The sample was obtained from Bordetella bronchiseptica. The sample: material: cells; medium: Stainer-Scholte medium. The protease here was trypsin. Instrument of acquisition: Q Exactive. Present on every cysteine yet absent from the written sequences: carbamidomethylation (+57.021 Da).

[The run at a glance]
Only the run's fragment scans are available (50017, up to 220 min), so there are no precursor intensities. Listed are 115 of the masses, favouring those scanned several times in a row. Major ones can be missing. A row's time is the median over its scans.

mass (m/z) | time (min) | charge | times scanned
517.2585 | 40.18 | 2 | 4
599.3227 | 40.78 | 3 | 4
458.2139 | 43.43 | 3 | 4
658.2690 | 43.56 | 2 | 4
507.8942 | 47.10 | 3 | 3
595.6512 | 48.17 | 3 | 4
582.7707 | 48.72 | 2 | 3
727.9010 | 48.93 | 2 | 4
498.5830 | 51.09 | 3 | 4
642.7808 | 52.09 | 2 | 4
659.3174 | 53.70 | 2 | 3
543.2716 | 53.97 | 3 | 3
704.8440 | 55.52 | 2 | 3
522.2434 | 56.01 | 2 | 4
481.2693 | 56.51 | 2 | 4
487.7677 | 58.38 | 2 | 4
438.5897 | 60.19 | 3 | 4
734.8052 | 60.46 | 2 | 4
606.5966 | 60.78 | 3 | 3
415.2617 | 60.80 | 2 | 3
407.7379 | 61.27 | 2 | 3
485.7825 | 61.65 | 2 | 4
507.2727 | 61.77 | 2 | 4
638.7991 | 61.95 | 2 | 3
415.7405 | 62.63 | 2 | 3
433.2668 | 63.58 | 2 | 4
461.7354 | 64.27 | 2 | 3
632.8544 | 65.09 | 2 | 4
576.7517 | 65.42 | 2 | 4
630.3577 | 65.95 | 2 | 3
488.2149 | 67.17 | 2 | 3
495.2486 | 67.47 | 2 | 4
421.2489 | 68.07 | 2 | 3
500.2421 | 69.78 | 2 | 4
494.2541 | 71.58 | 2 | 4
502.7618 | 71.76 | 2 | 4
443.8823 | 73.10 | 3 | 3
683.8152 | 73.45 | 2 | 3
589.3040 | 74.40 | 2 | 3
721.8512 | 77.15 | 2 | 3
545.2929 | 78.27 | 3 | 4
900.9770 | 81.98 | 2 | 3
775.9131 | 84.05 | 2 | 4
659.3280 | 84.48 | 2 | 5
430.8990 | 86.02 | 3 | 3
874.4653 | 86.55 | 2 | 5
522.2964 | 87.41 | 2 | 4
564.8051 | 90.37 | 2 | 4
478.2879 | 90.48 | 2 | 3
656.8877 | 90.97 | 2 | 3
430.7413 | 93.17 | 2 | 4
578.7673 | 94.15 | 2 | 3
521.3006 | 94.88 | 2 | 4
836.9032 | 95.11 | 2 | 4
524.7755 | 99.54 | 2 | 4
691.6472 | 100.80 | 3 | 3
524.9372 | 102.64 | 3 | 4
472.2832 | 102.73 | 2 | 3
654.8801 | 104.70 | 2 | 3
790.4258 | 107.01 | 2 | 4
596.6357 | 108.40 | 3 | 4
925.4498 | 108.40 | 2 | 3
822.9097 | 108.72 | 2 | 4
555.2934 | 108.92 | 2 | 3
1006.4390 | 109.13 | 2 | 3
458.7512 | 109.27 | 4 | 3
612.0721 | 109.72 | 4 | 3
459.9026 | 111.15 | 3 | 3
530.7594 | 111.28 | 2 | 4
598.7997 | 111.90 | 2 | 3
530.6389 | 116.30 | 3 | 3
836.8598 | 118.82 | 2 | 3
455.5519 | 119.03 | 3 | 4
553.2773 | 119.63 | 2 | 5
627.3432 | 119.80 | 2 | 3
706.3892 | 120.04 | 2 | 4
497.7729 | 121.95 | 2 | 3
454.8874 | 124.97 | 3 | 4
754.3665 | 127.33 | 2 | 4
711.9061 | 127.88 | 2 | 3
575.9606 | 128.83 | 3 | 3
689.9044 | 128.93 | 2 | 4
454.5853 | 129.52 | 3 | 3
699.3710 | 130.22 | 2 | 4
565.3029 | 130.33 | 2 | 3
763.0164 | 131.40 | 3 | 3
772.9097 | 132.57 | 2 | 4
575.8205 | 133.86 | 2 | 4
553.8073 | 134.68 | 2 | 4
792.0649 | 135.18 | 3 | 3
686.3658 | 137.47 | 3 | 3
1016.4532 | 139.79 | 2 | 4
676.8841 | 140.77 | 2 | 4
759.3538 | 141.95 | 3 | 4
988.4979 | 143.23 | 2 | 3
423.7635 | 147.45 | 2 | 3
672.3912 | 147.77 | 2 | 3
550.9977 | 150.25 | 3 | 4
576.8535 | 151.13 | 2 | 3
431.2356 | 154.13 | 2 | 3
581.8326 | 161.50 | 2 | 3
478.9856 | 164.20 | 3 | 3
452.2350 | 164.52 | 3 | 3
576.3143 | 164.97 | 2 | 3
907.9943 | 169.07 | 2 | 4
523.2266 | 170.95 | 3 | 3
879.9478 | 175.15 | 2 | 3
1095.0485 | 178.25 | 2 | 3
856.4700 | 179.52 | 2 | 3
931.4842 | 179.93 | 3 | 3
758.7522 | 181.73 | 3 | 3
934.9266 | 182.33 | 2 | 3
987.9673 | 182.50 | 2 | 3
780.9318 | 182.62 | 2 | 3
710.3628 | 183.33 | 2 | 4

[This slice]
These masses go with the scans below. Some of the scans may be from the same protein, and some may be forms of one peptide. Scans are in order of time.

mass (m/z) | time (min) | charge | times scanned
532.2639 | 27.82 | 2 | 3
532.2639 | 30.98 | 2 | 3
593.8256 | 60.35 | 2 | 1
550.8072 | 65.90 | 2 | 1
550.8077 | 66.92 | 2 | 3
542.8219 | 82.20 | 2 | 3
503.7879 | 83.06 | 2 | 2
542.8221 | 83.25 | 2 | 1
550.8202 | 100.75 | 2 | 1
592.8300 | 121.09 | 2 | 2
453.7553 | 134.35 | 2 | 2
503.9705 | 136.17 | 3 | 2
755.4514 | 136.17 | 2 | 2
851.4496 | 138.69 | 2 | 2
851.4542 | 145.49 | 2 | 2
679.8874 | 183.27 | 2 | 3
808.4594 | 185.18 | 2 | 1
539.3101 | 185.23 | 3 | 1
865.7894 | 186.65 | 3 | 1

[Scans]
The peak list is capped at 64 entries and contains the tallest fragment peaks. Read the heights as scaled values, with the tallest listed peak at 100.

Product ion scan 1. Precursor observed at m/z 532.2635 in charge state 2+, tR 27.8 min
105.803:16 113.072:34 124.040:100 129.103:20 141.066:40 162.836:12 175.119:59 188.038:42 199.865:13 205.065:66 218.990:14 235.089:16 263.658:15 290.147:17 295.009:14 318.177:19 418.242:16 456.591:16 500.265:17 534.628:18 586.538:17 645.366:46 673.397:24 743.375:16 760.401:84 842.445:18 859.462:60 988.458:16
Proposed sequence: GM(ox)VDNLKDR
Assignment confidence: firm, 99%
From: Alanine--tRNA ligase (alaS, Q7WHL6)
Explained peaks:
105.803 16 unknown
113.072 34 unknown
124.040 100 unknown
129.103 20 unknown
141.066 40 b2-CH4SO
162.836 12 unknown
175.119 59 y1
188.038 42 unknown
199.865 13 unknown
205.065 66 b2
218.990 14 unknown
235.089 16 unknown
263.658 15 unknown
290.147 17 y2
295.009 14 unknown
318.177 19 unknown
418.242 16 y3
456.591 16 unknown
500.265 17 p-CH4SO^2+
534.628 18 unknown
586.538 17 unknown
645.366 46 y5
673.397 24 unknown
743.375 16 y6-NH3
760.401 84 y6
842.445 18 y7-NH3
859.462 60 y7
988.458 16 unknown

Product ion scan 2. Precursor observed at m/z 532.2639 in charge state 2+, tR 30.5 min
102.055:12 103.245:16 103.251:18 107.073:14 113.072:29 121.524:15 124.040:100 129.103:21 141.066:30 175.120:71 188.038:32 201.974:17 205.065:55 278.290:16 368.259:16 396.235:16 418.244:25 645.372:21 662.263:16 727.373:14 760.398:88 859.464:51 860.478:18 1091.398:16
Same precursor as scan 1, but 3 min later. Recurring here: scan 1's b2, y1, y3, y5, y6 and y7.
Proposed sequence: GM(ox)VDNLKDR
Assignment confidence: firm, 99%
From: Alanine--tRNA ligase (alaS, Q7WHL6)
Explained peaks:
102.055 12 unknown
103.245 16 unknown
103.251 18 unknown
107.073 14 unknown
113.072 29 unknown
121.524 15 unknown
124.040 100 unknown
129.103 21 unknown
141.066 30 b2-CH4SO
175.120 71 y1
188.038 32 unknown
201.974 17 unknown
205.065 55 b2
278.290 16 unknown
368.259 16 unknown
396.235 16 unknown
418.244 25 y3
645.372 21 y5
662.263 16 unknown
727.373 14 unknown
760.398 88 y6
859.464 51 y7
860.478 18 unknown
1091.398 16 unknown

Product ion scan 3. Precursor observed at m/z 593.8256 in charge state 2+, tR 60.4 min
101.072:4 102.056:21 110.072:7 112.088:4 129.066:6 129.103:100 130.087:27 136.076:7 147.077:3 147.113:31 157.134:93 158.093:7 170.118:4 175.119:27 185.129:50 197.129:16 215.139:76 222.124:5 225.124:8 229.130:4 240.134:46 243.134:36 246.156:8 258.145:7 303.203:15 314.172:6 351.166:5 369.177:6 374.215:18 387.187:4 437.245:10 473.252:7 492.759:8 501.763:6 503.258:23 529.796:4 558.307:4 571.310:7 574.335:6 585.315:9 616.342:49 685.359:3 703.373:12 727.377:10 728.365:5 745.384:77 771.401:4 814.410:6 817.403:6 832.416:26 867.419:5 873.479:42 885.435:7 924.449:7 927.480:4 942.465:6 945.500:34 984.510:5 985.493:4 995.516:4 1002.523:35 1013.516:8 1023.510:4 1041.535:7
Proposed sequence: ALEKELEQAR
Assignment confidence: firm, 99%
From: Alanine--tRNA ligase (alaS, Q7WHL6)
Explained peaks:
101.072 4 immonium Q
102.056 21 immonium E
110.072 7 unknown
112.088 4 immonium R-NH3
129.066 6 unknown
129.103 100 unknown
130.087 27 unknown
136.076 7 unknown
147.077 3 unknown
147.113 31 unknown
157.134 93 a2
158.093 7 y1-NH3
170.118 4 unknown
175.119 27 y1
185.129 50 b2
197.129 16 unknown
215.139 76 unknown
222.124 5 unknown
225.124 8 unknown
229.130 4 y2-NH3
240.134 46 internal EK-H2O
243.134 36 unknown
246.156 8 y2
258.145 7 internal EK
303.203 15 unknown
314.172 6 b3
351.166 5 unknown
369.177 6 internal EKE-H2O
374.215 18 y3
387.187 4 internal EKE
437.245 10 y7^2+
473.252 7 unknown
492.759 8 y8-H2O^2+
501.763 6 y8^2+
503.258 23 y4
529.796 4 unknown
558.307 4 y9^2+
571.310 7 b5
574.335 6 unknown
585.315 9 p-NH3^2+
616.342 49 y5
685.359 3 unknown
703.373 12 unknown
727.377 10 y6-H2O
728.365 5 y6-NH3
745.384 77 y6
771.401 4 unknown
814.410 6 unknown
817.403 6 unknown
832.416 26 unknown
867.419 5 unknown
873.479 42 y7
885.435 7 unknown
924.449 7 unknown
927.480 4 unknown
942.465 6 unknown
945.500 34 unknown
984.510 5 y8-H2O
985.493 4 y8-NH3
995.516 4 unknown
1002.523 35 y8
1013.516 8 unknown
1023.510 4 unknown
1041.535 7 unknown
Probable second peptide in the scan: ELLEERDGVK (2+), giving 147.113 y1, 243.134 b2, 303.203 y3, 574.335 y5, 703.373 y6, 832.416 y7, 885.435 b7, 945.500 y8

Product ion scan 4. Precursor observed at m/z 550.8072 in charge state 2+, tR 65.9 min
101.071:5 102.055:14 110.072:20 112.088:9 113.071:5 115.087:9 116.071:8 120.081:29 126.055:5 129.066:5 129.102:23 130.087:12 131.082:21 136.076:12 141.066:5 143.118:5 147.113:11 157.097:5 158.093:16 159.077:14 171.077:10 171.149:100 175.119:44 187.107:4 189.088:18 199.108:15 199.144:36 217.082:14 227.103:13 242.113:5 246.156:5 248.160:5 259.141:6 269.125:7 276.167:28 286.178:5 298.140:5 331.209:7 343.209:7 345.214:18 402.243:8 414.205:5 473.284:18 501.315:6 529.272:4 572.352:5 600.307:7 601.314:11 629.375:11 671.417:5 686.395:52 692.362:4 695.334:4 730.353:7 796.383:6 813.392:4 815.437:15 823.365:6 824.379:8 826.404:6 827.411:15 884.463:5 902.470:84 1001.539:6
Proposed sequence: VVSEGGVAAGVR
Assignment confidence: firm, 99%
From: Alanine--tRNA ligase (alaS, Q7WHL6)
Explained peaks:
101.071 5 internal AG-CO
102.055 14 immonium E
110.072 20 unknown
112.088 9 immonium R-NH3
113.071 5 unknown
115.087 9 unknown
116.071 8 unknown
120.081 29 unknown
126.055 5 unknown
129.066 5 internal AG
129.102 23 internal GV-CO
130.087 12 unknown
131.082 21 unknown
136.076 12 unknown
141.066 5 unknown
143.118 5 unknown
147.113 11 unknown
157.097 5 internal GV
158.093 16 y1-NH3
159.077 14 unknown
171.077 10 unknown
171.149 100 a2
175.119 44 y1
187.107 4 internal VS
189.088 18 internal SE-CO
199.108 15 unknown
199.144 36 b2
217.082 14 internal SE
227.103 13 unknown
242.113 5 unknown
246.156 5 unknown
248.160 5 unknown
259.141 6 unknown
269.125 7 unknown
276.167 28 unknown
286.178 5 b3
298.140 5 unknown
331.209 7 y3
343.209 7 unknown
345.214 18 unknown
402.243 8 y4
414.205 5 unknown
473.284 18 y5
501.315 6 unknown
529.272 4 unknown
572.352 5 y6
600.307 7 unknown
601.314 11 unknown
629.375 11 y7
671.417 5 unknown
686.395 52 y8
692.362 4 unknown
695.334 4 unknown
730.353 7 unknown
796.383 6 unknown
813.392 4 unknown
815.437 15 y9
823.365 6 unknown
824.379 8 unknown
826.404 6 unknown
827.411 15 unknown
884.463 5 y10-H2O
902.470 84 y10
1001.539 6 y11

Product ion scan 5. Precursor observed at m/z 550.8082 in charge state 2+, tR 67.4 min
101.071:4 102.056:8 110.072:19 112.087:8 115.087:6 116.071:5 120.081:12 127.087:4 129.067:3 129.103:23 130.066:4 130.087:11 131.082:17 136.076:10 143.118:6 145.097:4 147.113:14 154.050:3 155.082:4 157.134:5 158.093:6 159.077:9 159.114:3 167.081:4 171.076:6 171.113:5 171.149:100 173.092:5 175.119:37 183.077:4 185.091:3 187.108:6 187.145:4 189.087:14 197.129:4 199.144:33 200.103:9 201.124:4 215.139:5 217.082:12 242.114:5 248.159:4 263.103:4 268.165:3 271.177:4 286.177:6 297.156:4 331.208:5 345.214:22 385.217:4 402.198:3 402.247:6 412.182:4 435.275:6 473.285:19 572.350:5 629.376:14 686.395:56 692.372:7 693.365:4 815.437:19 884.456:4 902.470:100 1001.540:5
The same precursor as scan 4, but 2 min later. The peaks in common include that scan's y4, y5, y6, y7, y8, y9, y10 and y11.
Proposed sequence: VVSEGGVAAGVR
Assignment confidence: firm, 99%
From: Alanine--tRNA ligase (alaS, Q7WHL6)
Explained peaks:
101.071 4 internal AG-CO
102.056 8 immonium E
110.072 19 unknown
112.087 8 immonium R-NH3
115.087 6 unknown
116.071 5 unknown
120.081 12 unknown
127.087 4 unknown
129.067 3 internal AG
129.103 23 unknown
130.066 4 unknown
130.087 11 unknown
131.082 17 unknown
136.076 10 unknown
143.118 6 internal VA-CO
145.097 4 unknown
147.113 14 unknown
154.050 3 unknown
155.082 4 unknown
157.134 5 unknown
158.093 6 y1-NH3
159.077 9 unknown
159.114 3 internal VS-CO
167.081 4 unknown
171.076 6 unknown
171.113 5 internal VA
171.149 100 a2
173.092 5 unknown
175.119 37 y1
183.077 4 unknown
185.091 3 unknown
187.108 6 internal VS
187.145 4 unknown
189.087 14 internal SE-CO
197.129 4 unknown
199.144 33 b2
200.103 9 internal AAG
201.124 4 unknown
215.139 5 unknown
217.082 12 internal SE
242.114 5 unknown
248.159 4 unknown
263.103 4 unknown
268.165 3 b3-H2O
271.177 4 unknown
286.177 6 b3
297.156 4 unknown
331.208 5 y3
345.214 22 unknown
385.217 4 y4-NH3
402.198 3 unknown
402.247 6 y4
412.182 4 unknown
435.275 6 unknown
473.285 19 y5
572.350 5 y6
629.376 14 y7
686.395 56 y8
692.372 7 unknown
693.365 4 unknown
815.437 19 y9
884.456 4 y10-H2O
902.470 100 y10
1001.540 5 y11

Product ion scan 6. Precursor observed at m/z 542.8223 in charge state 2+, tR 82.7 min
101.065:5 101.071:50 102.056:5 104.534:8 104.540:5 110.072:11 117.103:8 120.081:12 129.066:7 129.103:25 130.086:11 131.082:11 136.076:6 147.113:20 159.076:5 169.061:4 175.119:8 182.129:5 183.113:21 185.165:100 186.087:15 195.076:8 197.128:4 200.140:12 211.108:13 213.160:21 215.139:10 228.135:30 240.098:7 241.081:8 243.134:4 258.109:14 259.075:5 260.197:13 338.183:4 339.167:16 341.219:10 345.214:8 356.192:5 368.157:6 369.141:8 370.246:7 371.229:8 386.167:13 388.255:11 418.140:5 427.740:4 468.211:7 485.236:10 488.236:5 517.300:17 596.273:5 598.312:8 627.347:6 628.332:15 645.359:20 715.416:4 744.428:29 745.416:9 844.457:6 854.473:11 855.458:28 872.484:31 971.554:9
Proposed sequence: IVQVQEQLK
Assignment confidence: firm, 99%
From: Alanine--tRNA ligase (alaS, Q7WHL6)
Explained peaks:
101.065 5 unknown
101.071 50 immonium Q
102.056 5 immonium E
104.534 8 unknown
104.540 5 unknown
110.072 11 unknown
117.103 8 unknown
120.081 12 unknown
129.066 7 unknown
129.103 25 y1-H2O
130.086 11 y1-NH3
131.082 11 unknown
136.076 6 unknown
147.113 20 y1
159.076 5 unknown
169.061 4 unknown
175.119 8 unknown
182.129 5 unknown
183.113 21 unknown
185.165 100 a2
186.087 15 unknown
195.076 8 unknown
197.128 4 unknown
200.140 12 internal VQ-CO
211.108 13 unknown
213.160 21 b2
215.139 10 unknown
228.135 30 internal VQ
240.098 7 internal QE-H2O
241.081 8 unknown
243.134 4 unknown
258.109 14 internal QE
259.075 5 unknown
260.197 13 y2
338.183 4 unknown
339.167 16 unknown
341.219 10 b3
345.214 8 unknown
356.192 5 internal QVQ
368.157 6 internal QEQ-H2O
369.141 8 unknown
370.246 7 y3-H2O
371.229 8 y3-NH3
386.167 13 internal QEQ
388.255 11 y3
418.140 5 unknown
427.740 4 y7-H2O^2+
468.211 7 unknown
485.236 10 internal QVQE
488.236 5 unknown
517.300 17 y4
596.273 5 unknown
598.312 8 unknown
627.347 6 y5-H2O
628.332 15 y5-NH3
645.359 20 y5
715.416 4 unknown
744.428 29 y6
745.416 9 unknown
844.457 6 unknown
854.473 11 y7-H2O
855.458 28 y7-NH3
872.484 31 y7
971.554 9 y8

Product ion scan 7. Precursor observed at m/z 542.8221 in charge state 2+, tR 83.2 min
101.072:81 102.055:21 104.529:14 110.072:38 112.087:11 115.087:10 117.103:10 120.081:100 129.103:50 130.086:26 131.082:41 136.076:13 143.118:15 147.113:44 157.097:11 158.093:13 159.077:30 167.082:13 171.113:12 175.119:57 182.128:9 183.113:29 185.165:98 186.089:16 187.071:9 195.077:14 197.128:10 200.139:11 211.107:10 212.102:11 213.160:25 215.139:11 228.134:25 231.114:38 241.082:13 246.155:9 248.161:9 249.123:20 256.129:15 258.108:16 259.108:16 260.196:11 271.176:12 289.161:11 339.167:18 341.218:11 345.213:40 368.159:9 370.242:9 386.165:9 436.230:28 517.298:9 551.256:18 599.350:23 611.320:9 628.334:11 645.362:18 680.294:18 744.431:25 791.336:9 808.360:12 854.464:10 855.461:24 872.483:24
Same precursor as scan 6. Recurring here: scan 6's b2, b3, y1, y2, y4, y5, y6 and y7.
Proposed sequence: IVQVQEQLK
Assignment confidence: firm, 99%
From: Alanine--tRNA ligase (alaS, Q7WHL6)
Explained peaks:
101.072 81 immonium Q
102.055 21 immonium E
104.529 14 unknown
110.072 38 unknown
112.087 11 unknown
115.087 10 unknown
117.103 10 unknown
120.081 100 unknown
129.103 50 y1-H2O
130.086 26 y1-NH3
131.082 41 unknown
136.076 13 unknown
143.118 15 unknown
147.113 44 y1
157.097 11 unknown
158.093 13 unknown
159.077 30 unknown
167.082 13 unknown
171.113 12 unknown
175.119 57 unknown
182.128 9 unknown
183.113 29 unknown
185.165 98 a2
186.089 16 unknown
187.071 9 unknown
195.077 14 unknown
197.128 10 unknown
200.139 11 unknown
211.107 10 unknown
212.102 11 unknown
213.160 25 b2
215.139 11 unknown
228.134 25 unknown
231.114 38 unknown
241.082 13 unknown
246.155 9 unknown
248.161 9 unknown
249.123 20 unknown
256.129 15 unknown
258.108 16 unknown
259.108 16 unknown
260.196 11 y2
271.176 12 unknown
289.161 11 unknown
339.167 18 unknown
341.218 11 b3
345.213 40 unknown
368.159 9 internal QEQ-H2O
370.242 9 unknown
386.165 9 internal QEQ
436.230 28 unknown
517.298 9 y4
551.256 18 unknown
599.350 23 unknown
611.320 9 unknown
628.334 11 y5-NH3
645.362 18 y5
680.294 18 unknown
744.431 25 y6
791.336 9 unknown
808.360 12 unknown
854.464 10 unknown
855.461 24 y7-NH3
872.483 24 y7

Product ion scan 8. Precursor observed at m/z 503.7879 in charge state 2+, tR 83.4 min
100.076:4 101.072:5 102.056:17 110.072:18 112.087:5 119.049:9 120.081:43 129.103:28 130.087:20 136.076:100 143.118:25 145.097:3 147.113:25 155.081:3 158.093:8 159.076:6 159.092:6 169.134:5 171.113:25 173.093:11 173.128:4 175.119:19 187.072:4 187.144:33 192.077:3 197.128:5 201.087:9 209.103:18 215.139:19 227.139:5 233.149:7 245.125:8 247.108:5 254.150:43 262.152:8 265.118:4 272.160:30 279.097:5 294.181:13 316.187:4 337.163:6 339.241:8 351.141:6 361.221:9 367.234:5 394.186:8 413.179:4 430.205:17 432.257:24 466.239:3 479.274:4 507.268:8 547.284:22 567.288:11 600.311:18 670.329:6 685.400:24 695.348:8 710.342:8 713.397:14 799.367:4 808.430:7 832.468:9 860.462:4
Proposed sequence: RTGDIGLFK
Assignment confidence: firm, 99%
From: Alanine--tRNA ligase (alaS, Q7WHL6)
Explained peaks:
100.076 4 unknown
101.072 5 unknown
102.056 17 unknown
110.072 18 unknown
112.087 5 immonium R-NH3
119.049 9 unknown
120.081 43 immonium F
129.103 28 y1-H2O
130.087 20 y1-NH3
136.076 100 unknown
143.118 25 unknown
145.097 3 unknown
147.113 25 y1
155.081 3 unknown
158.093 8 unknown
159.076 6 unknown
159.092 6 unknown
169.134 5 unknown
171.113 25 unknown
173.093 11 unknown
173.128 4 unknown
175.119 19 unknown
187.072 4 unknown
187.144 33 unknown
192.077 3 unknown
197.128 5 unknown
201.087 9 unknown
209.103 18 unknown
215.139 19 unknown
227.139 5 unknown
233.149 7 unknown
245.125 8 unknown
247.108 5 unknown
254.150 43 unknown
262.152 8 unknown
265.118 4 unknown
272.160 30 unknown
279.097 5 unknown
294.181 13 y2
316.187 4 unknown
337.163 6 unknown
339.241 8 unknown
351.141 6 unknown
361.221 9 unknown
367.234 5 unknown
394.186 8 unknown
413.179 4 b4-NH3
430.205 17 b4
432.257 24 unknown
466.239 3 unknown
479.274 4 unknown
507.268 8 unknown
547.284 22 unknown
567.288 11 unknown
600.311 18 b6
670.329 6 unknown
685.400 24 a7
695.348 8 unknown
710.342 8 unknown
713.397 14 b7
799.367 4 unknown
808.430 7 unknown
832.468 9 a8
860.462 4 b8
Probable second peptide in the scan: AHQGLYEYDAVSR (3+), giving 175.119 y1, 209.103 b2, 262.152 y2, 337.163 b3, 361.221 y3, 394.186 b4, 432.257 y4, 507.268 b5, 547.284 y5, 670.329 b6, 710.342 y6

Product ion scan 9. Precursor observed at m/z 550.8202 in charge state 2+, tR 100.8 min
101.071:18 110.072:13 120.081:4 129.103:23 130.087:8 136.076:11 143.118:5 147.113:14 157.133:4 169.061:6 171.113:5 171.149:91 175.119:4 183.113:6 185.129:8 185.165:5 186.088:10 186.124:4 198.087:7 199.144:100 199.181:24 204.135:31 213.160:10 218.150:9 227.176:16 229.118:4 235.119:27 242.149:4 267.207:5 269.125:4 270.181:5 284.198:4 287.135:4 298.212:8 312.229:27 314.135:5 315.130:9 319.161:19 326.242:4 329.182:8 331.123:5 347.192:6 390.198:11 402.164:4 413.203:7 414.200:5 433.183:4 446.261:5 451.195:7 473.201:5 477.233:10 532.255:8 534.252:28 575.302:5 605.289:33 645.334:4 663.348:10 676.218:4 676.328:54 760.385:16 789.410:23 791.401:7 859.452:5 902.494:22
Proposed sequence: VVLLAAGSADGK
Assignment confidence: firm, 99%
From: Alanine--tRNA ligase (alaS, Q7WHL6)
Explained peaks:
101.071 18 unknown
110.072 13 unknown
120.081 4 unknown
129.103 23 y1-H2O
130.087 8 y1-NH3
136.076 11 unknown
143.118 5 unknown
147.113 14 y1
157.133 4 internal LA-CO
169.061 6 unknown
171.113 5 unknown
171.149 91 a2
175.119 4 unknown
183.113 6 unknown
185.129 8 internal LA
185.165 5 internal VL-CO
186.088 10 unknown
186.124 4 y2-H2O
198.087 7 unknown
199.144 100 b2
199.181 24 internal LL-CO
204.135 31 y2
213.160 10 internal VL
218.150 9 unknown
227.176 16 internal LL
229.118 4 unknown
235.119 27 unknown
242.149 4 unknown
267.207 5 unknown
269.125 4 unknown
270.181 5 unknown
284.198 4 unknown
287.135 4 internal AAGS
298.212 8 internal LLA
312.229 27 b3
314.135 5 unknown
315.130 9 unknown
319.161 19 y3
326.242 4 internal VLL
329.182 8 unknown
331.123 5 internal GSAD
347.192 6 unknown
390.198 11 y4
402.164 4 unknown
413.203 7 unknown
414.200 5 unknown
433.183 4 unknown
446.261 5 unknown
451.195 7 unknown
473.201 5 unknown
477.233 10 y5
532.255 8 unknown
534.252 28 y6
575.302 5 unknown
605.289 33 y7
645.334 4 unknown
663.348 10 unknown
676.218 4 unknown
676.328 54 y8
760.385 16 unknown
789.410 23 y9
791.401 7 unknown
859.452 5 unknown
902.494 22 y10

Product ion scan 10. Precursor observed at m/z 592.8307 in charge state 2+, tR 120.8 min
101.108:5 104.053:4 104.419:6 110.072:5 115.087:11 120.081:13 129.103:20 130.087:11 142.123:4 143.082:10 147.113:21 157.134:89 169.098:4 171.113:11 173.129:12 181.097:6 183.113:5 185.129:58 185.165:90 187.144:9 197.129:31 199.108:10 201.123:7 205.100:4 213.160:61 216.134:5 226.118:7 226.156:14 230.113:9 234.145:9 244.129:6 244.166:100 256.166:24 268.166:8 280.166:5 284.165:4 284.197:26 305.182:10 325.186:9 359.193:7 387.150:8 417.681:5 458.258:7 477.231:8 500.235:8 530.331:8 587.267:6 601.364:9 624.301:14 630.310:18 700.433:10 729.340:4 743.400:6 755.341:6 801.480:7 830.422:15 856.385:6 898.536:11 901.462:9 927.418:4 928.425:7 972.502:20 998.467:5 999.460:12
Proposed sequence: VLAASIGDVDPK
Assignment confidence: firm, 99%
From: Alanine--tRNA ligase (alaS, Q7WHL6)
Explained peaks:
101.108 5 immonium K
104.053 4 unknown
104.419 6 unknown
110.072 5 unknown
115.087 11 internal AA-CO
120.081 13 unknown
129.103 20 y1-H2O
130.087 11 y1-NH3
142.123 4 unknown
143.082 10 internal AA
147.113 21 y1
157.134 89 unknown
169.098 4 unknown
171.113 11 internal IG
173.129 12 internal SI-CO
181.097 6 unknown
183.113 5 internal SI-H2O
185.129 58 unknown
185.165 90 a2
187.144 9 unknown
197.129 31 unknown
199.108 10 unknown
201.123 7 internal SI
205.100 4 unknown
213.160 61 b2
216.134 5 unknown
226.118 7 unknown
226.156 14 y2-H2O
230.113 9 internal AAS
234.145 9 unknown
244.129 6 unknown
244.166 100 y2
256.166 24 unknown
268.166 8 unknown
280.166 5 unknown
284.165 4 unknown
284.197 26 b3
305.182 10 unknown
325.186 9 unknown
359.193 7 y3
387.150 8 internal GDVD
417.681 5 unknown
458.258 7 y4
477.231 8 unknown
500.235 8 unknown
530.331 8 unknown
587.267 6 unknown
601.364 9 unknown
624.301 14 unknown
630.310 18 y6
700.433 10 unknown
729.340 4 unknown
743.400 6 y7
755.341 6 unknown
801.480 7 unknown
830.422 15 y8
856.385 6 unknown
898.536 11 unknown
901.462 9 y9
927.418 4 unknown
928.425 7 unknown
972.502 20 y10
998.467 5 unknown
999.460 12 unknown
Probable second peptide in the scan: AIAATMFGDASK (2+), giving 185.129 b2, 234.145 y2, 256.166 b3, 305.182 y3, 477.231 y5, 624.301 y6, 755.341 y7, 856.385 y8, 927.418 y9, 998.467 y10

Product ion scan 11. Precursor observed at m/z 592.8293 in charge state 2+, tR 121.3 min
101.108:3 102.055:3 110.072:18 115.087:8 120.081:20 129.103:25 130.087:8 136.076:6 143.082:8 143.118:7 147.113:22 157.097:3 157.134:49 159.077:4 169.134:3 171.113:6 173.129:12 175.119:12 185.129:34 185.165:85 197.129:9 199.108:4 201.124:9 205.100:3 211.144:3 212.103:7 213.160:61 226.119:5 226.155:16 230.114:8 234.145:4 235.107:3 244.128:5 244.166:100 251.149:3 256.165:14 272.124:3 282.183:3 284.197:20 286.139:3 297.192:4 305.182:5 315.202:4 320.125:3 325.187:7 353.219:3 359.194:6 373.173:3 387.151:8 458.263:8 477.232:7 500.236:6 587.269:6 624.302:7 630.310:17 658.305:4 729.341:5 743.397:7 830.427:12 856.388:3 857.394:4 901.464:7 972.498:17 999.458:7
The same precursor as scan 10. Shared peaks include scan 10's y2, y3, y4, y6, y7, y8, y9 and y10.
Proposed sequence: VLAASIGDVDPK
Assignment confidence: firm, 99%
From: Alanine--tRNA ligase (alaS, Q7WHL6)
Explained peaks:
101.108 3 immonium K
102.055 3 unknown
110.072 18 unknown
115.087 8 internal AA-CO
120.081 20 unknown
129.103 25 y1-H2O
130.087 8 y1-NH3
136.076 6 unknown
143.082 8 internal AA
143.118 7 internal IG-CO
147.113 22 y1
157.097 3 unknown
157.134 49 internal LA-CO
159.077 4 internal AS
169.134 3 unknown
171.113 6 internal IG
173.129 12 internal SI-CO
175.119 12 unknown
185.129 34 internal LA
185.165 85 a2
197.129 9 unknown
199.108 4 unknown
201.124 9 internal SI
205.100 3 unknown
211.144 3 unknown
212.103 7 internal AAS-H2O
213.160 61 b2
226.119 5 unknown
226.155 16 y2-H2O
230.114 8 internal AAS
234.145 4 unknown
235.107 3 unknown
244.128 5 unknown
244.166 100 y2
251.149 3 unknown
256.165 14 internal LAA
272.124 3 internal GDV
282.183 3 unknown
284.197 20 b3
286.139 3 internal IGD
297.192 4 unknown
305.182 5 unknown
315.202 4 unknown
320.125 3 unknown
325.187 7 unknown
353.219 3 unknown
359.194 6 y3
373.173 3 internal SIGD
387.151 8 internal GDVD
458.263 8 y4
477.232 7 unknown
500.236 6 unknown
587.269 6 unknown
624.302 7 unknown
630.310 17 y6
658.305 4 unknown
729.341 5 unknown
743.397 7 y7
830.427 12 y8
856.388 3 unknown
857.394 4 unknown
901.464 7 y9
972.498 17 y10
999.458 7 unknown

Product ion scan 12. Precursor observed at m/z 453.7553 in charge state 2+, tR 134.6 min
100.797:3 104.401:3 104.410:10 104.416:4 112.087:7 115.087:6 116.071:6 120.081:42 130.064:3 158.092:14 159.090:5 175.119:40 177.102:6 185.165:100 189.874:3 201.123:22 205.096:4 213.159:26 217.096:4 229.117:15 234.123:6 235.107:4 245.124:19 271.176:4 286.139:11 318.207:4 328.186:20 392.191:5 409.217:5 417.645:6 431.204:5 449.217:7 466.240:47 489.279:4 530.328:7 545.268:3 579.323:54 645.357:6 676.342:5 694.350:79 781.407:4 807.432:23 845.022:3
Proposed sequence: VLDIGFSR
Assignment confidence: firm, 99%
From: Alanine--tRNA ligase (alaS, Q7WHL6)
Explained peaks:
100.797 3 unknown
104.401 3 unknown
104.410 10 unknown
104.416 4 unknown
112.087 7 immonium R-NH3
115.087 6 unknown
116.071 6 unknown
120.081 42 immonium F
130.064 3 unknown
158.092 14 y1-NH3
159.090 5 unknown
175.119 40 y1
177.102 6 internal GF-CO
185.165 100 a2
189.874 3 unknown
201.123 22 internal LD-CO
205.096 4 internal GF
213.159 26 b2
217.096 4 internal FS-H2O
229.117 15 internal LD
234.123 6 unknown
235.107 4 internal FS
245.124 19 y2-NH3
271.176 4 unknown
286.139 11 internal DIG
318.207 4 unknown
328.186 20 b3
392.191 5 y3-NH3
409.217 5 y3
417.645 6 unknown
431.204 5 unknown
449.217 7 y4-NH3
466.240 47 y4
489.279 4 unknown
530.328 7 unknown
545.268 3 unknown
579.323 54 y5
645.357 6 b6
676.342 5 y6-H2O
694.350 79 y6
781.407 4 unknown
807.432 23 y7
845.022 3 unknown

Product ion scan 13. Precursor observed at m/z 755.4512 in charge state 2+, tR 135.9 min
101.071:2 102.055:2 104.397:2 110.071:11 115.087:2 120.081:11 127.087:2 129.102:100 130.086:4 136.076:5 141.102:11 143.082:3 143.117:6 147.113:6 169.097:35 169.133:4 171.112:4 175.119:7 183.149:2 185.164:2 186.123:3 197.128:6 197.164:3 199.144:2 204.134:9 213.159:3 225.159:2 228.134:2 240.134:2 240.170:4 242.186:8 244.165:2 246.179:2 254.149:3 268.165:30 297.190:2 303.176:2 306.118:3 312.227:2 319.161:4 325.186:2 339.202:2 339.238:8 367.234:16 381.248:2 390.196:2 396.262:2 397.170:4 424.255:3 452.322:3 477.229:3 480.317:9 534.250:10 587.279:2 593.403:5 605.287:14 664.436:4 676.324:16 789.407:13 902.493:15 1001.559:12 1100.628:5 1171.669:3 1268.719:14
Relative to scan 9, this peptide measures about 409.26 Da heavier. The peaks in common include scan 9's y3, y4, y5, y6, y7, y8, y9 and y10.
Proposed sequence: LKPAVVLLAAGSADGK
Assignment confidence: firm, 99%
From: Alanine--tRNA ligase (alaS, Q7WHL6)
Explained peaks:
101.071 2 unknown
102.055 2 unknown
104.397 2 unknown
110.071 11 unknown
115.087 2 unknown
120.081 11 unknown
127.087 2 unknown
129.102 100 y1-H2O
130.086 4 y1-NH3
136.076 5 unknown
141.102 11 unknown
143.082 3 unknown
143.117 6 unknown
147.113 6 y1
169.097 35 unknown
169.133 4 unknown
171.112 4 unknown
175.119 7 unknown
183.149 2 unknown
185.164 2 unknown
186.123 3 y2-H2O
197.128 6 unknown
197.164 3 unknown
199.144 2 unknown
204.134 9 y2
213.159 3 unknown
225.159 2 b2-NH3
228.134 2 unknown
240.134 2 unknown
240.170 4 unknown
242.186 8 b2
244.165 2 unknown
246.179 2 unknown
254.149 3 unknown
268.165 30 internal PAV
297.190 2 internal KPA
303.176 2 unknown
306.118 3 unknown
312.227 2 internal VVL
319.161 4 y3
325.186 2 unknown
339.202 2 unknown
339.238 8 b3
367.234 16 internal PAVV
381.248 2 unknown
390.196 2 y4
396.262 2 internal KPAV
397.170 4 unknown
424.255 3 unknown
452.322 3 unknown
477.229 3 y5
480.317 9 b10-NH3^2+
534.250 10 y6
587.279 2 y7-H2O
593.403 5 internal PAVVLL
605.287 14 y7
664.436 4 unknown
676.324 16 y8
789.407 13 y9
902.493 15 y10
1001.559 12 y11
1100.628 5 y12
1171.669 3 y13
1268.719 14 y14

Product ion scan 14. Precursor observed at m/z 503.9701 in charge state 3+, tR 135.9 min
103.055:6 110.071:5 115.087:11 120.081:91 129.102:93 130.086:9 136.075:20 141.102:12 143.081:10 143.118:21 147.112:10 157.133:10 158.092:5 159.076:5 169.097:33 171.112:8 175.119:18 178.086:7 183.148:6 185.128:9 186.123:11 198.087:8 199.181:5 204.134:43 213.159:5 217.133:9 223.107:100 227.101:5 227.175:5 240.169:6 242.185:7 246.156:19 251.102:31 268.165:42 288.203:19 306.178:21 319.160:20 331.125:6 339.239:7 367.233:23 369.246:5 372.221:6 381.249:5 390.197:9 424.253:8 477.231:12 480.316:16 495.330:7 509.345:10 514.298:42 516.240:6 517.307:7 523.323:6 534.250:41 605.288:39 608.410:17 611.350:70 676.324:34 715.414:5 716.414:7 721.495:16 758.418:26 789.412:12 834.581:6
The same neutral mass as scan 13, at another charge and at about the same time. The peaks in common include that scan's y2, y3, y4, y5, y6, y7, y8 and y9.
Proposed sequence: LKPAVVLLAAGSADGK
Assignment confidence: firm, 99%
From: Alanine--tRNA ligase (alaS, Q7WHL6)
Explained peaks:
103.055 6 unknown
110.071 5 unknown
115.087 11 unknown
120.081 91 unknown
129.102 93 y1-H2O
130.086 9 y1-NH3
136.075 20 unknown
141.102 12 unknown
143.081 10 unknown
143.118 21 unknown
147.112 10 y1
157.133 10 unknown
158.092 5 unknown
159.076 5 unknown
169.097 33 unknown
171.112 8 unknown
175.119 18 unknown
178.086 7 unknown
183.148 6 unknown
185.128 9 unknown
186.123 11 y2-H2O
198.087 8 unknown
199.181 5 unknown
204.134 43 y2
213.159 5 unknown
217.133 9 unknown
223.107 100 unknown
227.101 5 unknown
227.175 5 unknown
240.169 6 unknown
242.185 7 b2
246.156 19 unknown
251.102 31 unknown
268.165 42 internal PAV
288.203 19 unknown
306.178 21 unknown
319.160 20 y3
331.125 6 internal GSAD
339.239 7 b3
367.233 23 internal PAVV
369.246 5 internal LLAA
372.221 6 unknown
381.249 5 unknown
390.197 9 y4
424.253 8 unknown
477.231 12 y5
480.316 16 b10-NH3^2+
495.330 7 unknown
509.345 10 b5
514.298 42 unknown
516.240 6 y6-H2O
517.307 7 unknown
523.323 6 unknown
534.250 41 y6
605.288 39 y7
608.410 17 b6
611.350 70 unknown
676.324 34 y8
715.414 5 unknown
716.414 7 unknown
721.495 16 b7
758.418 26 unknown
789.412 12 y9
834.581 6 b8

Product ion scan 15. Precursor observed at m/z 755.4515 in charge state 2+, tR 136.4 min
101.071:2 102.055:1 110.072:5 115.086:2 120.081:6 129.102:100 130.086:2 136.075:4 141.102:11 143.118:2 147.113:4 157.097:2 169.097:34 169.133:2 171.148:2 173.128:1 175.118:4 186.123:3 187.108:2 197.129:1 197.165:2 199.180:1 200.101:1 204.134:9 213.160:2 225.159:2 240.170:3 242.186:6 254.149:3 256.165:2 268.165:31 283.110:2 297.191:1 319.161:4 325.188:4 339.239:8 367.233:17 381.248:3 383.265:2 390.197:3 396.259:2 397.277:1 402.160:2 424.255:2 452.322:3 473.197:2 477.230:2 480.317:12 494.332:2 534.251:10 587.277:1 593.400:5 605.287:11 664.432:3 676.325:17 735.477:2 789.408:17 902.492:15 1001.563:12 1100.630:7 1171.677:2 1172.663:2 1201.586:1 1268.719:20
Same neutral mass as scan 14, in a different charge state. Shared peaks include that scan's y2, y3, y4, y5, y6, y7, y8 and y9.
Proposed sequence: LKPAVVLLAAGSADGK
Assignment confidence: firm, 99%
From: Alanine--tRNA ligase (alaS, Q7WHL6)
Explained peaks:
101.071 2 unknown
102.055 1 unknown
110.072 5 unknown
115.086 2 unknown
120.081 6 unknown
129.102 100 y1-H2O
130.086 2 y1-NH3
136.075 4 unknown
141.102 11 unknown
143.118 2 unknown
147.113 4 y1
157.097 2 unknown
169.097 34 unknown
169.133 2 unknown
171.148 2 unknown
173.128 1 unknown
175.118 4 unknown
186.123 3 y2-H2O
187.108 2 y2-NH3
197.129 1 unknown
197.165 2 unknown
199.180 1 unknown
200.101 1 internal AAG
204.134 9 y2
213.160 2 unknown
225.159 2 b2-NH3
240.170 3 unknown
242.186 6 b2
254.149 3 unknown
256.165 2 internal LAA
268.165 31 internal PAV
283.110 2 unknown
297.191 1 internal KPA
319.161 4 y3
325.188 4 unknown
339.239 8 b3
367.233 17 internal PAVV
381.248 3 unknown
383.265 2 internal AVVL
390.197 3 y4
396.259 2 internal KPAV
397.277 1 internal VLLA
402.160 2 unknown
424.255 2 unknown
452.322 3 unknown
473.197 2 unknown
477.230 2 y5
480.317 12 b10-NH3^2+
494.332 2 unknown
534.251 10 y6
587.277 1 y7-H2O
593.400 5 internal PAVVLL
605.287 11 y7
664.432 3 unknown
676.325 17 y8
735.477 2 unknown
789.408 17 y9
902.492 15 y10
1001.563 12 y11
1100.630 7 y12
1171.677 2 unknown
1172.663 2 unknown
1201.586 1 unknown
1268.719 20 y14

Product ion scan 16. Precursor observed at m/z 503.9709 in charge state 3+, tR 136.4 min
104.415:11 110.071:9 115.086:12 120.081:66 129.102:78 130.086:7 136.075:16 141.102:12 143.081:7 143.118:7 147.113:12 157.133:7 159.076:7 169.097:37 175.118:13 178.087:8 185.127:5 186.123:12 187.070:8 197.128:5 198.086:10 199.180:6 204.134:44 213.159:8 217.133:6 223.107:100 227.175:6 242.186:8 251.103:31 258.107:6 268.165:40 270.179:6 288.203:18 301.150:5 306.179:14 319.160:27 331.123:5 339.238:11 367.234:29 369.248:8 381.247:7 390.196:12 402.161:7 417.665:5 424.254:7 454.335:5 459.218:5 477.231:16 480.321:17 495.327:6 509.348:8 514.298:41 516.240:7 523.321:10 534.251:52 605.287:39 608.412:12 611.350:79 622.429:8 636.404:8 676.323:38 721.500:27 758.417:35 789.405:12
Same precursor as scan 14. Recurring here: that scan's y2, y3, y4, y5, y6, y7, y8 and y9.
Proposed sequence: LKPAVVLLAAGSADGK
Assignment confidence: firm, 99%
From: Alanine--tRNA ligase (alaS, Q7WHL6)
Explained peaks:
104.415 11 unknown
110.071 9 unknown
115.086 12 unknown
120.081 66 unknown
129.102 78 y1-H2O
130.086 7 y1-NH3
136.075 16 unknown
141.102 12 unknown
143.081 7 unknown
143.118 7 unknown
147.113 12 y1
157.133 7 unknown
159.076 7 unknown
169.097 37 unknown
175.118 13 unknown
178.087 8 unknown
185.127 5 unknown
186.123 12 y2-H2O
187.070 8 unknown
197.128 5 b4-NH3^2+
198.086 10 unknown
199.180 6 unknown
204.134 44 y2
213.159 8 unknown
217.133 6 unknown
223.107 100 unknown
227.175 6 unknown
242.186 8 b2
251.103 31 unknown
258.107 6 unknown
268.165 40 internal PAV
270.179 6 internal AVV
288.203 18 unknown
301.150 5 y3-H2O
306.179 14 unknown
319.160 27 y3
331.123 5 internal GSAD
339.238 11 b3
367.234 29 internal PAVV
369.248 8 internal LLAA
381.247 7 unknown
390.196 12 y4
402.161 7 unknown
417.665 5 unknown
424.254 7 unknown
454.335 5 unknown
459.218 5 y5-H2O
477.231 16 y5
480.321 17 b10-NH3^2+
495.327 6 unknown
509.348 8 b5
514.298 41 unknown
516.240 7 y6-H2O
523.321 10 unknown
534.251 52 y6
605.287 39 y7
608.412 12 b6
611.350 79 unknown
622.429 8 unknown
636.404 8 unknown
676.323 38 y8
721.500 27 b7
758.417 35 unknown
789.405 12 y9

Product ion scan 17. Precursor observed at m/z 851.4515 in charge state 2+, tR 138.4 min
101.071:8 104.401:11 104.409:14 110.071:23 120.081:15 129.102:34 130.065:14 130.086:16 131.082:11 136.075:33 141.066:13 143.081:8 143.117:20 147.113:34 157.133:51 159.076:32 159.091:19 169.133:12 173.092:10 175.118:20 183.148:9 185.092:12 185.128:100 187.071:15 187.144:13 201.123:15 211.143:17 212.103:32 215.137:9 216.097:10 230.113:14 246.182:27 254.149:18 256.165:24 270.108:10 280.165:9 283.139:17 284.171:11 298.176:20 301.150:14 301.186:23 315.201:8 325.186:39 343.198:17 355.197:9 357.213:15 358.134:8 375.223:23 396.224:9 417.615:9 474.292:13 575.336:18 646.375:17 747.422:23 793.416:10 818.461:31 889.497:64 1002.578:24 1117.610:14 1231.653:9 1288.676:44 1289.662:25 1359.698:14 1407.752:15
Proposed sequence: LAASAGNDLAATATVEVK
Assignment confidence: firm, 99%
From: Alanine--tRNA ligase (alaS, Q7WHL6)
Explained peaks:
101.071 8 unknown
104.401 11 unknown
104.409 14 unknown
110.071 23 unknown
120.081 15 unknown
129.102 34 y1-H2O
130.065 14 unknown
130.086 16 y1-NH3
131.082 11 internal AS-CO
136.075 33 unknown
141.066 13 internal AS-H2O
143.081 8 internal AA
143.117 20 unknown
147.113 34 y1
157.133 51 a2
159.076 32 internal AS
159.091 19 unknown
169.133 12 unknown
173.092 10 internal AT
175.118 20 unknown
183.148 9 unknown
185.092 12 unknown
185.128 100 b2
187.071 15 unknown
187.144 13 unknown
201.123 15 internal TV
211.143 17 unknown
212.103 32 internal AAS-H2O
215.137 9 unknown
216.097 10 internal SAG
230.113 14 internal AAS
246.182 27 y2
254.149 18 unknown
256.165 24 b3
270.108 10 unknown
280.165 9 unknown
283.139 17 unknown
284.171 11 unknown
298.176 20 unknown
301.150 14 internal AASA
301.186 23 unknown
315.201 8 a4
325.186 39 b4-H2O
343.198 17 b4
355.197 9 unknown
357.213 15 y3-H2O
358.134 8 internal AGND
375.223 23 y3
396.224 9 b5-H2O
417.615 9 unknown
474.292 13 y4
575.336 18 y5
646.375 17 y6
747.422 23 y7
793.416 10 unknown
818.461 31 y8
889.497 64 y9
1002.578 24 y10
1117.610 14 y11
1231.653 9 y12
1288.676 44 y13
1289.662 25 unknown
1359.698 14 y14
1407.752 15 unknown

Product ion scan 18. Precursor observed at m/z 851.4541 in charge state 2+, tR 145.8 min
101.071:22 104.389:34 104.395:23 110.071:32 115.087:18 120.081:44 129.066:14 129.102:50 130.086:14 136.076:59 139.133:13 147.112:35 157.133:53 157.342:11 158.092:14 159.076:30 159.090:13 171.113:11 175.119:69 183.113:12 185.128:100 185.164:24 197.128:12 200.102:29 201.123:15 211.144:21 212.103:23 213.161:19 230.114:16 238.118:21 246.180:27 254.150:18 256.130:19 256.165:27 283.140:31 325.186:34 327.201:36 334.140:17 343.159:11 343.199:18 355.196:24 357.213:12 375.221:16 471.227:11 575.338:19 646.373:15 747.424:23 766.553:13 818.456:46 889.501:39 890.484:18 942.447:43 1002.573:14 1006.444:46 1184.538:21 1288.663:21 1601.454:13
The same precursor as scan 17, but 7 min later. Recurring here: that scan's y3, y5, y6, y7, y8, y9, y10 and y13.
Proposed sequence: LAASAGNDLAATATVEVK
Assignment confidence: firm, 99%
From: Alanine--tRNA ligase (alaS, Q7WHL6)
Explained peaks:
101.071 22 unknown
104.389 34 unknown
104.395 23 unknown
110.071 32 unknown
115.087 18 unknown
120.081 44 unknown
129.066 14 unknown
129.102 50 y1-H2O
130.086 14 y1-NH3
136.076 59 unknown
139.133 13 unknown
147.112 35 y1
157.133 53 a2
157.342 11 unknown
158.092 14 unknown
159.076 30 unknown
159.090 13 unknown
171.113 11 unknown
175.119 69 unknown
183.113 12 unknown
185.128 100 b2
185.164 24 unknown
197.128 12 unknown
200.102 29 unknown
201.123 15 unknown
211.144 21 unknown
212.103 23 internal AAS-H2O
213.161 19 unknown
230.114 16 internal AAS
238.118 21 unknown
246.180 27 y2
254.150 18 unknown
256.130 19 unknown
256.165 27 b3
283.140 31 unknown
325.186 34 b4-H2O
327.201 36 unknown
334.140 17 unknown
343.159 11 internal NDL
343.199 18 b4
355.196 24 unknown
357.213 12 y3-H2O
375.221 16 y3
471.227 11 unknown
575.338 19 y5
646.373 15 y6
747.424 23 y7
766.553 13 unknown
818.456 46 y8
889.501 39 y9
890.484 18 unknown
942.447 43 unknown
1002.573 14 y10
1006.444 46 unknown
1184.538 21 unknown
1288.663 21 y13
1601.454 13 unknown

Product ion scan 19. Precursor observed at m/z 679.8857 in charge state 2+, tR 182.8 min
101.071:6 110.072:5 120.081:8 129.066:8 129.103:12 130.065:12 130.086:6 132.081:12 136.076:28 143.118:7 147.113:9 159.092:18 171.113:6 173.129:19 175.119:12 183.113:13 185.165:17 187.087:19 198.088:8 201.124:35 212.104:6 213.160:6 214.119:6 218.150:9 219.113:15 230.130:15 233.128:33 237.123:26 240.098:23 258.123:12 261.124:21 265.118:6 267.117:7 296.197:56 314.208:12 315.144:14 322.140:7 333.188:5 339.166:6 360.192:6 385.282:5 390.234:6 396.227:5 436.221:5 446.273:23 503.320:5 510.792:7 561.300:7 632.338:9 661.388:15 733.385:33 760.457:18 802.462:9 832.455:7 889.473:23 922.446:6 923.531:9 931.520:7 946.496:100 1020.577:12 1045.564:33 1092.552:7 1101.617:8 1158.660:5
Proposed sequence: ISLVGGVTADLTGR
Assignment confidence: firm, 99%
From: Alanine--tRNA ligase (alaS, Q7WHL6)
Explained peaks:
101.071 6 unknown
110.072 5 unknown
120.081 8 unknown
129.066 8 unknown
129.103 12 unknown
130.065 12 unknown
130.086 6 unknown
132.081 12 unknown
136.076 28 unknown
143.118 7 unknown
147.113 9 unknown
159.092 18 unknown
171.113 6 unknown
173.129 19 a2
175.119 12 y1
183.113 13 b2-H2O
185.165 17 internal LV-CO
187.087 19 unknown
198.088 8 unknown
201.124 35 b2
212.104 6 unknown
213.160 6 internal LV
214.119 6 internal VGG
218.150 9 unknown
219.113 15 unknown
230.130 15 unknown
233.128 33 unknown
237.123 26 unknown
240.098 23 unknown
258.123 12 unknown
261.124 21 unknown
265.118 6 unknown
267.117 7 unknown
296.197 56 b3-H2O
314.208 12 b3
315.144 14 unknown
322.140 7 unknown
333.188 5 y3
339.166 6 unknown
360.192 6 unknown
385.282 5 unknown
390.234 6 unknown
396.227 5 unknown
436.221 5 unknown
446.273 23 y4
503.320 5 unknown
510.792 7 unknown
561.300 7 y5
632.338 9 y6
661.388 15 unknown
733.385 33 y7
760.457 18 unknown
802.462 9 unknown
832.455 7 y8
889.473 23 y9
922.446 6 unknown
923.531 9 unknown
931.520 7 unknown
946.496 100 y10
1020.577 12 unknown
1045.564 33 y11
1092.552 7 unknown
1101.617 8 unknown
1158.660 5 unknown

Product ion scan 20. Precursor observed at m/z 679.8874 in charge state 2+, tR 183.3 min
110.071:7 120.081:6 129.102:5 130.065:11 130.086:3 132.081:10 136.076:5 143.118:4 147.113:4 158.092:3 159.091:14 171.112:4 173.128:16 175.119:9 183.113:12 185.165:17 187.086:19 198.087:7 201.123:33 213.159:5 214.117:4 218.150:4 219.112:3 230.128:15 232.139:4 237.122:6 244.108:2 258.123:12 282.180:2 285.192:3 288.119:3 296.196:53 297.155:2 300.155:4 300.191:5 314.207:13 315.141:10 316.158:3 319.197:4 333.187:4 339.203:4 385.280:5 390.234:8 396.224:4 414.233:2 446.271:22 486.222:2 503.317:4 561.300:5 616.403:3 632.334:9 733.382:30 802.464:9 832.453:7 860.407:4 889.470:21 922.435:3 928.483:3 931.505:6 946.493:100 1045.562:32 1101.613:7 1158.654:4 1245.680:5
The same precursor as scan 19. The peaks in common include that scan's y4, y5, y6, y7, y8, y9, y10 and y11.
Proposed sequence: ISLVGGVTADLTGR
Assignment confidence: firm, 99%
From: Alanine--tRNA ligase (alaS, Q7WHL6)
Explained peaks:
110.071 7 unknown
120.081 6 unknown
129.102 5 unknown
130.065 11 unknown
130.086 3 unknown
132.081 10 unknown
136.076 5 unknown
143.118 4 unknown
147.113 4 unknown
158.092 3 y1-NH3
159.091 14 unknown
171.112 4 unknown
173.128 16 a2
175.119 9 y1
183.113 12 b2-H2O
185.165 17 internal LV-CO
187.086 19 unknown
198.087 7 unknown
201.123 33 b2
213.159 5 internal LV
214.117 4 internal VGG
218.150 4 unknown
219.112 3 unknown
230.128 15 unknown
232.139 4 y2
237.122 6 unknown
244.108 2 unknown
258.123 12 unknown
282.180 2 internal SLV-H2O
285.192 3 unknown
288.119 3 internal TAD
296.196 53 b3-H2O
297.155 2 unknown
300.155 4 internal ADL
300.191 5 internal SLV
314.207 13 b3
315.141 10 unknown
316.158 3 y3-NH3
319.197 4 unknown
333.187 4 y3
339.203 4 unknown
385.280 5 unknown
390.234 8 unknown
396.224 4 unknown
414.233 2 unknown
446.271 22 y4
486.222 2 unknown
503.317 4 unknown
561.300 5 y5
616.403 3 unknown
632.334 9 y6
733.382 30 y7
802.464 9 unknown
832.453 7 y8
860.407 4 unknown
889.470 21 y9
922.435 3 unknown
928.483 3 y10-H2O
931.505 6 unknown
946.493 100 y10
1045.562 32 y11
1101.613 7 unknown
1158.654 4 y12
1245.680 5 y13

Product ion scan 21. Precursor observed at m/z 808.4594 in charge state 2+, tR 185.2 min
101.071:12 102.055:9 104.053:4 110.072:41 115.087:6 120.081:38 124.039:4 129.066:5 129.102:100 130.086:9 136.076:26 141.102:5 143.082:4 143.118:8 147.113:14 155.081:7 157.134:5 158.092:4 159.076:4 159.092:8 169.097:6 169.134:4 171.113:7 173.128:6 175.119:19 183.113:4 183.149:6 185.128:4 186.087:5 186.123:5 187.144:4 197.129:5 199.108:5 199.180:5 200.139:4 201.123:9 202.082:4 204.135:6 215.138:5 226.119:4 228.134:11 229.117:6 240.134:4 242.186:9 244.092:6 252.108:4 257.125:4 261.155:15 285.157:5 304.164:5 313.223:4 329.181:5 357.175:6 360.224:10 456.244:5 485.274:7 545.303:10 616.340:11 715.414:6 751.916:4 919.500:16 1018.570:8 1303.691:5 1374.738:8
Proposed sequence: IKAGDLVGFVAGQVGGK
Assignment confidence: firm, 99%
From: Alanine--tRNA ligase (alaS, Q7WHL6)
Explained peaks:
101.071 12 immonium Q
102.055 9 unknown
104.053 4 unknown
110.072 41 unknown
115.087 6 unknown
120.081 38 immonium F
124.039 4 unknown
129.066 5 unknown
129.102 100 y1-H2O
130.086 9 y1-NH3
136.076 26 unknown
141.102 5 unknown
143.082 4 unknown
143.118 8 unknown
147.113 14 y1
155.081 7 unknown
157.134 5 unknown
158.092 4 unknown
159.076 4 unknown
159.092 8 unknown
169.097 6 unknown
169.134 4 unknown
171.113 7 unknown
173.128 6 unknown
175.119 19 unknown
183.113 4 unknown
183.149 6 unknown
185.128 4 unknown
186.087 5 unknown
186.123 5 y2-H2O
187.144 4 unknown
197.129 5 unknown
199.108 5 unknown
199.180 5 unknown
200.139 4 unknown
201.123 9 unknown
202.082 4 unknown
204.135 6 y2
215.138 5 unknown
226.119 4 unknown
228.134 11 internal VAG
229.117 6 unknown
240.134 4 unknown
242.186 9 b2
244.092 6 internal AGD
252.108 4 unknown
257.125 4 internal AGQ
261.155 15 y3
285.157 5 internal GQV
304.164 5 internal VGF
313.223 4 b3
329.181 5 unknown
357.175 6 internal AGDL
360.224 10 y4
456.244 5 unknown
485.274 7 b5
545.303 10 y6
616.340 11 y7
715.414 6 y8
751.916 4 y16^2+
919.500 16 y10
1018.570 8 y11
1303.691 5 y14
1374.738 8 y15

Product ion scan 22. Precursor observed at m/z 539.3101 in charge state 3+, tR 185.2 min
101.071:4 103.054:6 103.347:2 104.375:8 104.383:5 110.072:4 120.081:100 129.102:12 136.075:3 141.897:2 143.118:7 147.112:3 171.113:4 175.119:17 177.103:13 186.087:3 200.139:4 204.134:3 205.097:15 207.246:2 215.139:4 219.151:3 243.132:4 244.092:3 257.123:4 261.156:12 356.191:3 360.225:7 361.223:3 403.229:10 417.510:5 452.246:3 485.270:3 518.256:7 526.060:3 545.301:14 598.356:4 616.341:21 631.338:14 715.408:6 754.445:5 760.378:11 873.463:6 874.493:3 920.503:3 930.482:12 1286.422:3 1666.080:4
Same neutral mass as scan 21, at another charge and at about the same time. The peaks in common include scan 21's b5, y1, y2, y3, y4, y6, y7 and y8.
Proposed sequence: IKAGDLVGFVAGQVGGK
Assignment confidence: firm, 99%
From: Alanine--tRNA ligase (alaS, Q7WHL6)
Explained peaks:
101.071 4 immonium Q
103.054 6 unknown
103.347 2 unknown
104.375 8 unknown
104.383 5 unknown
110.072 4 unknown
120.081 100 immonium F
129.102 12 y1-H2O
136.075 3 unknown
141.897 2 unknown
143.118 7 internal VA-CO
147.112 3 y1
171.113 4 internal VA
175.119 17 unknown
177.103 13 unknown
186.087 3 internal GQ
200.139 4 internal KA
204.134 3 y2
205.097 15 unknown
207.246 2 unknown
215.139 4 unknown
219.151 3 unknown
243.132 4 unknown
244.092 3 internal AGD
257.123 4 internal AGQ
261.156 12 y3
356.191 3 internal VAGQ
360.225 7 y4
361.223 3 unknown
403.229 10 unknown
417.510 5 unknown
452.246 3 unknown
485.270 3 b5
518.256 7 unknown
526.060 3 unknown
545.301 14 y6
598.356 4 b6
616.341 21 y7
631.338 14 unknown
715.408 6 y8
754.445 5 b8
760.378 11 unknown
873.463 6 unknown
874.493 3 unknown
920.503 3 unknown
930.482 12 unknown
1286.422 3 unknown
1666.080 4 unknown
Probable second peptide in the scan: FGLELDLDR (2+), giving 175.119 y1, 205.097 b2, 403.229 y3, 518.256 y4, 631.338 y5, 760.378 y6, 873.463 y7, 930.482 y8

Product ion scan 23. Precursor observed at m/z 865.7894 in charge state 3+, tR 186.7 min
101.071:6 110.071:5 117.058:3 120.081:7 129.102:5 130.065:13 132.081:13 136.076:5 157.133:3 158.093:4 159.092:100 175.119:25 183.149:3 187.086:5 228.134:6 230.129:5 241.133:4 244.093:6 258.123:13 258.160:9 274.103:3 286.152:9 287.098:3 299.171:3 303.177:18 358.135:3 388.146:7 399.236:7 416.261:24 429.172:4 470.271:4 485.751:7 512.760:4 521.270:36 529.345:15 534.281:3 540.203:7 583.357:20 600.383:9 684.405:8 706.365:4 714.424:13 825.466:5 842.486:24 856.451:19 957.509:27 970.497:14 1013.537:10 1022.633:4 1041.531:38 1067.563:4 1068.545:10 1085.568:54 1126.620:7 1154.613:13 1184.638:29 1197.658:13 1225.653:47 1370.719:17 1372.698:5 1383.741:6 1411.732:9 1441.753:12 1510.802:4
Proposed sequence: RIEAITGDNALAWVQDQNALLQR
Assignment confidence: firm, 99%
From: Alanine--tRNA ligase (alaS, Q7WHL6)
Explained peaks:
101.071 6 immonium Q
110.071 5 unknown
117.058 3 unknown
120.081 7 unknown
129.102 5 unknown
130.065 13 unknown
132.081 13 unknown
136.076 5 unknown
157.133 3 unknown
158.093 4 y1-NH3
159.092 100 immonium W
175.119 25 y1
183.149 3 unknown
187.086 5 unknown
228.134 6 internal VQ
230.129 5 internal AW-CO
241.133 4 unknown
244.093 6 internal QD
258.123 13 internal AW
258.160 9 unknown
274.103 3 internal TGD
286.152 9 y2-NH3
287.098 3 internal GDN
299.171 3 internal NAL
303.177 18 y2
358.135 3 internal DQN
388.146 7 internal TGDN
399.236 7 b3
416.261 24 y3
429.172 4 internal DQNA
470.271 4 b4
485.751 7 b9^2+
512.760 4 b10-NH3^2+
521.270 36 b10^2+
529.345 15 y4
534.281 3 y9-H2O^2+
540.203 7 unknown
583.357 20 b5
600.383 9 y5
684.405 8 b6
706.365 4 b13^2+
714.424 13 y6
825.466 5 unknown
842.486 24 y7
856.451 19 b8
957.509 27 y8
970.497 14 b9
1013.537 10 a10
1022.633 4 unknown
1041.531 38 b10
1067.563 4 y9-H2O
1068.545 10 y9-NH3
1085.568 54 y9
1126.620 7 a11
1154.613 13 b11
1184.638 29 y10
1197.658 13 a12
1225.653 47 b12
1370.719 17 y11
1372.698 5 unknown
1383.741 6 a13
1411.732 9 b13
1441.753 12 y12
1510.802 4 b14

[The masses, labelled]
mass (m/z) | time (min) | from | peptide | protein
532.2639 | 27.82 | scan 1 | GM(ox)VDNLKDR | alaS
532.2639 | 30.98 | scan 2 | GM(ox)VDNLKDR | alaS
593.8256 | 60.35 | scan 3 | ALEKELEQAR | alaS
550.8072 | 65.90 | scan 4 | VVSEGGVAAGVR | alaS
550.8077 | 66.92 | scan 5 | VVSEGGVAAGVR | alaS
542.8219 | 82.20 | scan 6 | IVQVQEQLK | alaS
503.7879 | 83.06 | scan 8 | RTGDIGLFK | alaS
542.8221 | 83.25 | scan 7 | IVQVQEQLK | alaS
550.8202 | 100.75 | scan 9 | VVLLAAGSADGK | alaS
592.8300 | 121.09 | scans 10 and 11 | VLAASIGDVDPK | alaS
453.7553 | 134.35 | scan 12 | VLDIGFSR | alaS
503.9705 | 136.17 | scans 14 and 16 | LKPAVVLLAAGSADGK | alaS
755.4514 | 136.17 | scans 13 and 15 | LKPAVVLLAAGSADGK | alaS
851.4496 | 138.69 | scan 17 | LAASAGNDLAATATVEVK | alaS
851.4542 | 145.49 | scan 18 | LAASAGNDLAATATVEVK | alaS
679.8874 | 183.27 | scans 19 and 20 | ISLVGGVTADLTGR | alaS
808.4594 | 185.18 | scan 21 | IKAGDLVGFVAGQVGGK | alaS
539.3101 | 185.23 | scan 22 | IKAGDLVGFVAGQVGGK | alaS
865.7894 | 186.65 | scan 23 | RIEAITGDNALAWVQDQNALLQR | alaS

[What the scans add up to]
- Scans 1, 2, 3, 4, 5, 6, 7, 8, 9, 10, 11, 12, 13, 14, 15, 16, 17, 18, 19, 20, 21, 22 and 23: 13 peptides of Alanine--tRNA ligase (alaS, Q7WHL6). These scans cover residues 653-660, 670-713, 729-747, 750-767, 771-782 and 786-841 of its 874 residues.